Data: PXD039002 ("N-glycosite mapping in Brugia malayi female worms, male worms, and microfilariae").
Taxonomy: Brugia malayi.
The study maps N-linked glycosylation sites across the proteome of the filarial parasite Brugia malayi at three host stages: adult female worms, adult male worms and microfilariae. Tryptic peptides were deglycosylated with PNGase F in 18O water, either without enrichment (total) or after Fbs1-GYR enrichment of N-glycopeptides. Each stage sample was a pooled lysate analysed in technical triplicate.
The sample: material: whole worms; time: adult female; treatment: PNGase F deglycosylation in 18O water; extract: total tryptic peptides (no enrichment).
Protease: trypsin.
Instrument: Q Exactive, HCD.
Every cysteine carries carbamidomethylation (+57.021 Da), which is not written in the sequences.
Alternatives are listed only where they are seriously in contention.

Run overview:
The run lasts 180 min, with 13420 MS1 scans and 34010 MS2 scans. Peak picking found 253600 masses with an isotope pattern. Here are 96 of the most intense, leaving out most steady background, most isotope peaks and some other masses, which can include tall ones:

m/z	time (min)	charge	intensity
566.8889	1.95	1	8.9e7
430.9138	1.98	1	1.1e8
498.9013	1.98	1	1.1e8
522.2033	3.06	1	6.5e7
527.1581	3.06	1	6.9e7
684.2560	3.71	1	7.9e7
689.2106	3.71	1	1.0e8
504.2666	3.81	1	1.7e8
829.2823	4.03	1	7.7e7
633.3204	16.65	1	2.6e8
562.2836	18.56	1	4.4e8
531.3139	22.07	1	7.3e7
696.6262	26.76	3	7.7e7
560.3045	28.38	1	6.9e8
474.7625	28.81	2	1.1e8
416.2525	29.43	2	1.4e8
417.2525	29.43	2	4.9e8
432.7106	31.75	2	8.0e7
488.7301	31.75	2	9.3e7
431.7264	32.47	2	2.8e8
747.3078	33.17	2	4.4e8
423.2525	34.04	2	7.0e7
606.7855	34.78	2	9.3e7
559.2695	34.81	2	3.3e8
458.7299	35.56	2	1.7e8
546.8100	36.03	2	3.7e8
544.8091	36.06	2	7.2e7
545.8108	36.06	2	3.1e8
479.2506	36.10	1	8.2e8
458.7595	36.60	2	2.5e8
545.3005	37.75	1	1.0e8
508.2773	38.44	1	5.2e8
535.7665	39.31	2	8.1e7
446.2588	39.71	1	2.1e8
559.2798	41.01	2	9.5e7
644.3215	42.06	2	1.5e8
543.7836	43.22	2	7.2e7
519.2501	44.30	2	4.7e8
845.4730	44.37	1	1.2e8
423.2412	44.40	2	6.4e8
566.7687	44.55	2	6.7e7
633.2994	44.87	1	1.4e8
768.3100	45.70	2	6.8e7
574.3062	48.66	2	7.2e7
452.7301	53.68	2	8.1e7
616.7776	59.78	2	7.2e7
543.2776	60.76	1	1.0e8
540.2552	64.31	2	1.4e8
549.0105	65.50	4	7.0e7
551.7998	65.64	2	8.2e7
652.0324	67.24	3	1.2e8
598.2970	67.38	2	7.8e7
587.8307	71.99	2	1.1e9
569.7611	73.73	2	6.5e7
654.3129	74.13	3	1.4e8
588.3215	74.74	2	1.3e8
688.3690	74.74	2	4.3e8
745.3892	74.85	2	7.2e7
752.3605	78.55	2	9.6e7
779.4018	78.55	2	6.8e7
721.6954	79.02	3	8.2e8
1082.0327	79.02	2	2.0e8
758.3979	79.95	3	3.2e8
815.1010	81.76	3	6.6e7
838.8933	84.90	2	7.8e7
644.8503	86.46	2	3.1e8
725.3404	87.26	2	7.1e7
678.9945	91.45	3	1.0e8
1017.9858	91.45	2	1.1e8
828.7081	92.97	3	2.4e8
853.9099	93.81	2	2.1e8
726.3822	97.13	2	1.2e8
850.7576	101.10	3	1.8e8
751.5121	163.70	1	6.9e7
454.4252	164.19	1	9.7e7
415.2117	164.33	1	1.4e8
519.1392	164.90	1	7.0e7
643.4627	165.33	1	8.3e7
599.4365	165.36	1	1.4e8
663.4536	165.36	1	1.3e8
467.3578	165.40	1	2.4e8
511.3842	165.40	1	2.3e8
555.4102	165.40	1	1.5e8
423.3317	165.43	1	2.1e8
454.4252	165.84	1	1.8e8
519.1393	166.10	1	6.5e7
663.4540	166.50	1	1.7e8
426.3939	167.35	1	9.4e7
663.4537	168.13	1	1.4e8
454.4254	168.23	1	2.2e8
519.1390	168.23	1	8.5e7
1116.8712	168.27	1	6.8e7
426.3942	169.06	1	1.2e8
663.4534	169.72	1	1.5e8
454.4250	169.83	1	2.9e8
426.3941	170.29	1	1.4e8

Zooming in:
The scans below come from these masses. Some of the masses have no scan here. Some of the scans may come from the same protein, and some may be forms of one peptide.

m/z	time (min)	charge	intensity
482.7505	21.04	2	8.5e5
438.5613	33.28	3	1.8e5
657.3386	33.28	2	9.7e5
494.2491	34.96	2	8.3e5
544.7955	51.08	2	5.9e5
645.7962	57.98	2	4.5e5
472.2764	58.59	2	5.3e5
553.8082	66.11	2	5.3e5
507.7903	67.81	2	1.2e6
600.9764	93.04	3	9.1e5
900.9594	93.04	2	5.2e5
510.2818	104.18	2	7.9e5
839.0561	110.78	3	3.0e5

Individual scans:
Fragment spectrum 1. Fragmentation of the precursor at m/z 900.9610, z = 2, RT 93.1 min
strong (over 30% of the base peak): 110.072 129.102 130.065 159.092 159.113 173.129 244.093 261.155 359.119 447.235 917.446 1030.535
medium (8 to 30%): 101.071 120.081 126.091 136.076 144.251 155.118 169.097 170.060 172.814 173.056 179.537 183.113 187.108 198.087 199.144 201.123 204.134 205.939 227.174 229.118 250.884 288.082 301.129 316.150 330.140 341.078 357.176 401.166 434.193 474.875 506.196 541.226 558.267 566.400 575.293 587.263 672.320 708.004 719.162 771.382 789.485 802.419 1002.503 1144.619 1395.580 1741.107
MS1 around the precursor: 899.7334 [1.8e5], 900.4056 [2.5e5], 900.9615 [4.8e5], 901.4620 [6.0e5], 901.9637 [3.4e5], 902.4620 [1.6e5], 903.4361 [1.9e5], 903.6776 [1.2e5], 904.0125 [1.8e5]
Matches:
  VSIDGDAIIDQVQWGGK - 0.99
Peak labels:
y2: 204.134
y3: 261.155
y4: 447.235
y5: 575.293
y7: 802.419
y8: 917.446
y9: 1030.535
b2: 187.108
b6: 587.263
b8: 771.382
y1-18: 129.102
y5-17: 558.267
b2-18: 169.097
a2: 159.113
internal-DG: 173.056
internal-SI-28: 173.129
internal-SI-18: 183.113
internal-SI: 201.123
internal-II: 227.174
internal-ID: 229.118
internal-DQ: 244.093
internal-DGD: 288.082
internal-WGG: 301.129
internal-SID: 316.150
internal-IDQ: 357.176
internal-DGDA: 359.119
internal-IDGD: 401.166
immonium Q: 101.071
immonium W: 159.092

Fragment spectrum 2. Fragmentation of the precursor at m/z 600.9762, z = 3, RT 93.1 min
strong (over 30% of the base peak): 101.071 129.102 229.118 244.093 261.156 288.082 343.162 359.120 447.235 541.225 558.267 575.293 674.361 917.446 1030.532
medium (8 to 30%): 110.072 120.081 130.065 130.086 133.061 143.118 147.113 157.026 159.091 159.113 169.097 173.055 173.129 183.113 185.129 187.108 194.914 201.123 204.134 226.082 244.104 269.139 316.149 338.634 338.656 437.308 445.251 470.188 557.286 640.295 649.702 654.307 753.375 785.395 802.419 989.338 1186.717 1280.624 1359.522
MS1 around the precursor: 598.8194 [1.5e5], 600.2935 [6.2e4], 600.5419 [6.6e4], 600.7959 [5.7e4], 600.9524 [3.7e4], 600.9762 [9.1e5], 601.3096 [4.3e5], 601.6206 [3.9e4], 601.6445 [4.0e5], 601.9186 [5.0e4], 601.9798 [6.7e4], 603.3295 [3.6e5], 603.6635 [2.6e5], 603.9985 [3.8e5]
Same neutral mass as scan 1, in a different charge state and at about the same time. The peaks in common include that scan's b2, y2, y3, y4, y5, y7, y8 and y9.
Matches:
  VSIDGDAIIDQVQWGGK - 0.99
Peak labels:
y1: 147.113
y2: 204.134
y3: 261.156
y4: 447.235
y5: 575.293
y6: 674.361
y7: 802.419
y8: 917.446
y9: 1030.532
b2: 187.108
y1-18: 129.102
y1-17: 130.086
y5-17: 558.267
y7-17: 785.395
b2-18: 169.097
b7-18: 640.295
b8-18: 753.375
a2: 159.113
internal-DG: 173.055
internal-SI-28: 173.129
internal-SI-18: 183.113
internal-AI: 185.129
internal-SI: 201.123
internal-ID: 229.118
internal-DQ: 244.093
internal-DGD: 288.082
internal-SID: 316.149
internal-DQV: 343.162
internal-DGDA: 359.120
immonium Q: 101.071
immonium W: 159.091

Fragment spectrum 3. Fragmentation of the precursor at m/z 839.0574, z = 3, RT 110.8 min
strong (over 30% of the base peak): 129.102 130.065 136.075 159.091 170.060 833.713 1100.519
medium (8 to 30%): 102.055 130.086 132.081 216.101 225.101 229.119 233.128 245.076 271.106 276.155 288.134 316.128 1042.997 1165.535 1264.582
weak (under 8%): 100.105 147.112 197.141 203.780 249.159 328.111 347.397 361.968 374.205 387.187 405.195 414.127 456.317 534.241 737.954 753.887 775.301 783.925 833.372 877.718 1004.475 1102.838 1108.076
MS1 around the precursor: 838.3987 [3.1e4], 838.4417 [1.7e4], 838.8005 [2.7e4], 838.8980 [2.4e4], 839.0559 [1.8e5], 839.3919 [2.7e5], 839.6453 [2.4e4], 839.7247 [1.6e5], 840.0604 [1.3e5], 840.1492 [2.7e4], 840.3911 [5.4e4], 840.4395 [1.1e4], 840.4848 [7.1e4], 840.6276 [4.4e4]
Matches:
  WEDETWYLKPYLDEIEEEK - 0.90
Peak labels:
y1: 147.112
y2: 276.155
y3: 405.195
y4: 534.241
y8: 1004.475
y10: 1264.582
y16(2+): 1042.997
y17(2+): 1100.519
b2: 316.128
y1-18: 129.102
y1-17: 130.086
y3-18: 387.187
a2: 288.134
precursor-17(3+): 833.372
internal-PYL: 374.205
immonium E: 102.055
immonium Y: 136.075
immonium W: 159.091

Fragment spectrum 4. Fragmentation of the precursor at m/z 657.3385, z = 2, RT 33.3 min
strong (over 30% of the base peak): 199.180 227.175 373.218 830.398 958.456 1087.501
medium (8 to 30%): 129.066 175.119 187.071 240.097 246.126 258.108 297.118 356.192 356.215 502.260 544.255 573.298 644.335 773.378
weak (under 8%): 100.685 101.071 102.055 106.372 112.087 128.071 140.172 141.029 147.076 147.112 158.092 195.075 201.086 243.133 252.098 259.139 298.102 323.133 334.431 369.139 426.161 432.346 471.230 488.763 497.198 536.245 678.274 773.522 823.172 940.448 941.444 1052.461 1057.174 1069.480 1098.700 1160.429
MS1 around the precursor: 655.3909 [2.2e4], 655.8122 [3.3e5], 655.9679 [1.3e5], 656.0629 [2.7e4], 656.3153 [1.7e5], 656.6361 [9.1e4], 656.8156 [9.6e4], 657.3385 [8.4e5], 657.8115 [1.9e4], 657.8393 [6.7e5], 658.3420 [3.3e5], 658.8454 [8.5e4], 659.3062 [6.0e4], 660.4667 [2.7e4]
Matches:
  IIEQGEAAEPTR - 0.99
Peak labels:
y1: 175.119
y3: 373.218
y4: 502.260
y5: 573.298
y6: 644.335
y7: 773.378
y8: 830.398
y9: 958.456
y10: 1087.501
y10(2+): 544.255
b2: 227.175
b3: 356.215
y1-17: 158.092
y2-17: 259.139
y3-17: 356.192
y9-18: 940.448
y10-18: 1069.480
a2: 199.180
internal-GE: 187.071
internal-EA: 201.086
internal-EQ-18: 240.097
internal-IE: 243.133
internal-EQ: 258.108
immonium Q: 101.071
immonium E: 102.055
immonium R-17: 112.087

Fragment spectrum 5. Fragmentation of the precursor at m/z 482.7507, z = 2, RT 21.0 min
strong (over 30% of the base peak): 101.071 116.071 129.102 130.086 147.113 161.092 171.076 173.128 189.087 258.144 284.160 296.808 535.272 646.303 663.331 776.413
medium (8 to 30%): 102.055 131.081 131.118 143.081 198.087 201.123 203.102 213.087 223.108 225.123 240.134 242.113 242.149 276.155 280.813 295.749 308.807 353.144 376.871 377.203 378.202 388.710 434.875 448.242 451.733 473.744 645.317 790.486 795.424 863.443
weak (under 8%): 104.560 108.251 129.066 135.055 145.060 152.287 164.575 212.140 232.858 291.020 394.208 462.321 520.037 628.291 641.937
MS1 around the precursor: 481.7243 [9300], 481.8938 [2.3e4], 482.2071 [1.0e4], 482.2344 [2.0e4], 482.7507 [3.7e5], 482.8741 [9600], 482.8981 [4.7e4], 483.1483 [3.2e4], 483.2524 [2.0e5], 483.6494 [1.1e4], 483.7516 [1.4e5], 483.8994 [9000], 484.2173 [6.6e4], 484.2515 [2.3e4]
Matches:
  TSLQSATEK - 0.99
Peak labels:
y1: 147.113
y2: 276.155
y3: 377.203
y4: 448.242
y5: 535.272
y6: 663.331
y7: 776.413
y7(2+): 388.710
y8: 863.443
b2: 189.087
y1-18: 129.102
y1-17: 130.086
y2-18: 258.144
y6-18: 645.317
y6-17: 646.303
b2-18: 171.076
b3-18: 284.160
a2: 161.092
precursor-18(2+): 473.744
internal-SL-28: 173.128
internal-SL: 201.123
internal-LQ: 242.149
immonium Q: 101.071
immonium E: 102.055

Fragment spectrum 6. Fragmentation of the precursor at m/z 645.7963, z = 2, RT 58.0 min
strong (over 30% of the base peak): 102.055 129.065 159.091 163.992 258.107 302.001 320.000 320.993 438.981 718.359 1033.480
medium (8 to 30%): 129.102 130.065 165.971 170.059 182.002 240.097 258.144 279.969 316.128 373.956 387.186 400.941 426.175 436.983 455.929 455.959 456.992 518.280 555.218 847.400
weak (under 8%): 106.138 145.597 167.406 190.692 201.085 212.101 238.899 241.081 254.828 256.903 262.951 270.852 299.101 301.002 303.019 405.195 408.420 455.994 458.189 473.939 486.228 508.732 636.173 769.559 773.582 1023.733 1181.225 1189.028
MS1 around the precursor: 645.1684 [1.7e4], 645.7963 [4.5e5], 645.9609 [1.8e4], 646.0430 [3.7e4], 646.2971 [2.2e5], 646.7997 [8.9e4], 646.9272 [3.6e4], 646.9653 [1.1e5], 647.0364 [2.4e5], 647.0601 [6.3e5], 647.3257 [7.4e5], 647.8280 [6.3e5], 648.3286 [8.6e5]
Matches:
  EQWEAELEEK - 0.99
Peak labels:
y3: 405.195
y4: 518.280
y6: 718.359
y7: 847.400
y8: 1033.480
b2: 258.107
y1-18: 129.102
y2-18: 258.144
y3-18: 387.186
y8-17(2+): 508.732
b2-18: 240.097
b2-17: 241.081
b3-18: 426.175
b4-18: 555.218
a1: 102.055
immonium W: 159.091

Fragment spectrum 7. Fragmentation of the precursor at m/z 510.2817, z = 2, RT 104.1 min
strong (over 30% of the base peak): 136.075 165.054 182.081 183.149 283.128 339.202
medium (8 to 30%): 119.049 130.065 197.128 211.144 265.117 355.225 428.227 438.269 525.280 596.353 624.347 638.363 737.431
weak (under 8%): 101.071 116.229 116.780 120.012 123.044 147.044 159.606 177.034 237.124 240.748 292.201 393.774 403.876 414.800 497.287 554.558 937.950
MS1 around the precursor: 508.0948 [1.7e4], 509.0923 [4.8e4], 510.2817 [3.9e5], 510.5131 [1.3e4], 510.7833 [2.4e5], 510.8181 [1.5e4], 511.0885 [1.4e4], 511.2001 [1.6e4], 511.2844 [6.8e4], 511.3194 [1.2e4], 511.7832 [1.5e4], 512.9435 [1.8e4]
Matches:
  VPLQWITY - 0.99
Peak labels:
y1: 182.081
y2: 283.128
b2: 197.128
b4: 438.269
b5: 624.347
b6: 737.431
y2-18: 265.117
b3-18: 292.201
a5: 596.353
internal-PL-28: 183.149
internal-PL: 211.144
internal-PLQ: 339.202
internal-LQW: 428.227
internal-PLQW: 525.280
internal-PLQWI: 638.363
immonium Q: 101.071
immonium Y: 136.075

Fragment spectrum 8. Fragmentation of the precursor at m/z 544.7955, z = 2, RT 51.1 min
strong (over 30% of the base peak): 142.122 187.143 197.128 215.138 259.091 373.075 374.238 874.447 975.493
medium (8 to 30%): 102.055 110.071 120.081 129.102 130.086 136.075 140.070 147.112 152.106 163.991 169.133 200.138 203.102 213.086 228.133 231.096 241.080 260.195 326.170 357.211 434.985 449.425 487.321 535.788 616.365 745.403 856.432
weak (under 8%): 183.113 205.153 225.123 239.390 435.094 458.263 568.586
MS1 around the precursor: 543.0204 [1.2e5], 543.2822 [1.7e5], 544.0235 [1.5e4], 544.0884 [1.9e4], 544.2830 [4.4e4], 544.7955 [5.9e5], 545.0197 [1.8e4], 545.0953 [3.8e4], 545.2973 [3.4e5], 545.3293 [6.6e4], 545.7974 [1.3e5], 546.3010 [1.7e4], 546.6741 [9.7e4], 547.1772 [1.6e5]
Matches:
  LTEEEINLK - 0.99
Peak labels:
y1: 147.112
y2: 260.195
y3: 374.238
y4: 487.321
y5: 616.365
y6: 745.403
y7: 874.447
y8: 975.493
b2: 215.138
y1-18: 129.102
y1-17: 130.086
y3-17: 357.211
y7-18: 856.432
b2-18: 197.128
b3-18: 326.170
a2: 187.143
precursor-18(2+): 535.788
internal-IN-28: 200.138
internal-TE-28: 203.102
internal-TE-18: 213.086
internal-IN: 228.133
internal-TE: 231.096
internal-EE-18: 241.080
internal-EE: 259.091
immonium E: 102.055

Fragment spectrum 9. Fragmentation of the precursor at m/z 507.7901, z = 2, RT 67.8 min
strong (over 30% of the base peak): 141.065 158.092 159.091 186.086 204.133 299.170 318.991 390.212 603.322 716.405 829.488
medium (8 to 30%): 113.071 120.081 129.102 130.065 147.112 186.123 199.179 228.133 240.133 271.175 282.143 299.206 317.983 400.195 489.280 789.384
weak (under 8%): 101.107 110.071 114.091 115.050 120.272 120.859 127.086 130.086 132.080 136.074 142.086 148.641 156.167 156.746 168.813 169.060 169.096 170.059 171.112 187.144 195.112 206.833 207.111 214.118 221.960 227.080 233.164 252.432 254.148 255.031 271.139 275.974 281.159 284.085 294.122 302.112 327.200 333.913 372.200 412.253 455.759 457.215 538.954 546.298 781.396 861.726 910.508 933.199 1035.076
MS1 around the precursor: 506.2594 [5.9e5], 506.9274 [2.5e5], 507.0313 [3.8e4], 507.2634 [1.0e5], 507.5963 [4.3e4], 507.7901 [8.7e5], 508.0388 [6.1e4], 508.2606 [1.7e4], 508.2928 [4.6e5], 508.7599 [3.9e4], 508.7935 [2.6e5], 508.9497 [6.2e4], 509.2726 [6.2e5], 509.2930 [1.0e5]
Matches:
  NALIGGVWGK - 0.99
Peak labels:
y1: 147.112
y2: 204.133
y3: 390.212
y4: 489.280
y5: 546.298
y6: 603.322
y7: 716.405
y8: 829.488
b2: 186.086
b3: 299.170
b4: 412.253
y1-18: 129.102
y1-17: 130.086
y2-18: 186.123
y3-18: 372.200
b2-17: 169.060
b3-18: 281.159
b3-17: 282.143
a2: 158.092
a3: 271.175
internal-GG: 115.050
internal-IG: 171.112
internal-GGV: 214.118
internal-IGG: 228.133
internal-IGGV: 327.200
internal-GGVW: 400.195
immonium K: 101.107
immonium W: 159.091

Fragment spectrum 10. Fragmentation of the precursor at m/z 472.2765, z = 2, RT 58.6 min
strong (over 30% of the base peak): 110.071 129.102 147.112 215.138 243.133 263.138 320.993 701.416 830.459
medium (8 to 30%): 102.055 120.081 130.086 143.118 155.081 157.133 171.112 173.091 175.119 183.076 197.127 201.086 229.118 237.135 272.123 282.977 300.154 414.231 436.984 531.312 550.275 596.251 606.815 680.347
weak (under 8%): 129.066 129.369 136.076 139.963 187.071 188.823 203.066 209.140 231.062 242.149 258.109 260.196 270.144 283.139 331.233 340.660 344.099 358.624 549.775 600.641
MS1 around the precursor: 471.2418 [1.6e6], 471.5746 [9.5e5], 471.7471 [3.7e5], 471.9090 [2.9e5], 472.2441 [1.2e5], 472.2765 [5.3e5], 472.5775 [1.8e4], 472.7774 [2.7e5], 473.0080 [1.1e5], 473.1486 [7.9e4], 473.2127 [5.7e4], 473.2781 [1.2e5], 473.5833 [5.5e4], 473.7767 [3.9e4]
Matches:
  LEGIEAALK - 0.99
Peak labels:
y1: 147.112
y2: 260.196
y3: 331.233
y5: 531.312
y7: 701.416
y8: 830.459
b2: 243.133
b3: 300.154
y1-18: 129.102
y1-17: 130.086
a2: 215.138
internal-EAA: 272.123
immonium E: 102.055

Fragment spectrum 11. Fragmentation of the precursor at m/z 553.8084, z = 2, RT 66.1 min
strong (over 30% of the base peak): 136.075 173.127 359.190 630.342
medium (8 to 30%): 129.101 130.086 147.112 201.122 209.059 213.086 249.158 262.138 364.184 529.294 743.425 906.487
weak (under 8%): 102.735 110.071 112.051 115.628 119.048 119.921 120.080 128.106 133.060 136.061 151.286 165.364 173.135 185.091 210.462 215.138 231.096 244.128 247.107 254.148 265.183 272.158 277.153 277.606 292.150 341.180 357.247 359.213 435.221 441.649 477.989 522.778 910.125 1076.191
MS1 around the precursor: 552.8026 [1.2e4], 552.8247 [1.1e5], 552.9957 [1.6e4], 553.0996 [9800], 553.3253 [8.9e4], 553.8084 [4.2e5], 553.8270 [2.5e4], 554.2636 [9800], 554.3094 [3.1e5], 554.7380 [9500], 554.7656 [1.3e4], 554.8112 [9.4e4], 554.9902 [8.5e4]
Matches:
  SLYITGIPDK - 0.99
Peak labels:
y1: 147.112
y2: 262.138
y3: 359.190
y5: 529.294
y6: 630.342
y7: 743.425
y8: 906.487
b2: 201.122
b3: 364.184
y1-18: 129.101
y1-17: 130.086
y2-18: 244.128
y3-18: 341.180
a2: 173.127
internal-PD-28: 185.091
internal-PD: 213.086
internal-IT: 215.138
internal-LY-28: 249.158
internal-ITG-18: 254.148
internal-ITG: 272.158
internal-LY: 277.153
internal-YITG: 435.221
immonium Y: 136.075

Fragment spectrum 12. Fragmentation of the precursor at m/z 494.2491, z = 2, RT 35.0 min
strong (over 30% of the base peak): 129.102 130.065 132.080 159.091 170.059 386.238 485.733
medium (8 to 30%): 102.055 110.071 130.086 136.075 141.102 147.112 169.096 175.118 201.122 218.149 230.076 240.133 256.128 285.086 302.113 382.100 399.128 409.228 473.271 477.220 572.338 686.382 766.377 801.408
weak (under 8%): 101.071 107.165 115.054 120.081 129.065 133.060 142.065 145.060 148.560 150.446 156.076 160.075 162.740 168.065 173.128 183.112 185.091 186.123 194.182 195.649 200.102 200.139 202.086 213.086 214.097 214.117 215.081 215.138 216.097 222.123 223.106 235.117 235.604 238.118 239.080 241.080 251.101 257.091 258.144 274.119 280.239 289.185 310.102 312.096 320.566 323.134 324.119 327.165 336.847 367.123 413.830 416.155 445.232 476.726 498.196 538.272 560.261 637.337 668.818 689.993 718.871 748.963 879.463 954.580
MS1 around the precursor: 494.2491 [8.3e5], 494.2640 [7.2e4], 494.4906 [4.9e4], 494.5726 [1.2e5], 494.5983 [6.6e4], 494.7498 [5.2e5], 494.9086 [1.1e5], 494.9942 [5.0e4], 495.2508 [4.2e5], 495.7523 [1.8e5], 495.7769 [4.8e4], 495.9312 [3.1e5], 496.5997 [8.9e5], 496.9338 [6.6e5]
Matches:
  WDNVSPAAK - 0.99
Peak labels:
y1: 147.112
y2: 218.149
y3: 289.185
y4: 386.238
y5: 473.271
y6: 572.338
y7: 686.382
y8: 801.408
b2: 302.113
b3: 416.155
y1-18: 129.102
y1-17: 130.086
y2-18: 200.139
y2-17: 201.122
b3-17: 399.128
b4-17: 498.196
a2: 274.119
precursor-17(2+): 485.733
internal-PA-28: 141.102
internal-PA: 169.096
internal-SP: 185.091
internal-NV-28: 186.123
internal-NV: 214.117
internal-DN: 230.076
internal-SPA-18: 238.118
internal-PAA: 240.133
internal-SPA: 256.128
internal-SPAA: 327.165
immonium W: 159.091

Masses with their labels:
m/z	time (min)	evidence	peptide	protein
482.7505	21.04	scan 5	TSLQSATEK	Bma-immt-1
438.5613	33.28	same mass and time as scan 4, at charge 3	IIEQGEAAEPTR	Bma-immt-1
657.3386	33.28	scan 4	IIEQGEAAEPTR	Bma-immt-1
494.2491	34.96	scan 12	WDNVSPAAK	Bm496
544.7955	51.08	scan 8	LTEEEINLK	Bma-immt-1
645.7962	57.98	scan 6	EQWEAELEEK	Bma-immt-1
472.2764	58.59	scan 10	LEGIEAALK	Bma-immt-1
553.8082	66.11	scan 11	SLYITGIPDK	Bma-lec-3
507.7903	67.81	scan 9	NALIGGVWGK	Bma-lec-3
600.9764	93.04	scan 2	VSIDGDAIIDQVQWGGK	Bma-lec-3
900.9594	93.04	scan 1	VSIDGDAIIDQVQWGGK	Bma-lec-3
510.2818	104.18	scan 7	VPLQWITY	Bma-lec-3
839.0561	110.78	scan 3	WEDETWYLKPYLDEIEEEK	Bm496

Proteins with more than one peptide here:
- Scans 1, 2, 7, 9 and 11: 4 peptides of Galectin (Bma-lec-3, A0A4E9FEV9). These scans cover residues 123-147, 167-176 and 208-217 of its 281 residues.
- Scans 3 and 12: 2 peptides of Cytochrome b-c1 complex subunit 7 (Bm496, A0A4E9F114). These scans cover residues 21-29 and 115-133 of its 152 residues.
- Scans 4, 5, 6, 8 and 10: 5 peptides of MICOS complex subunit MIC60 (Bma-immt-1, A0A4E9EU79). These scans cover residues 165-173, 241-252, 370-378, 399-408 and 461-469 of its 675 residues.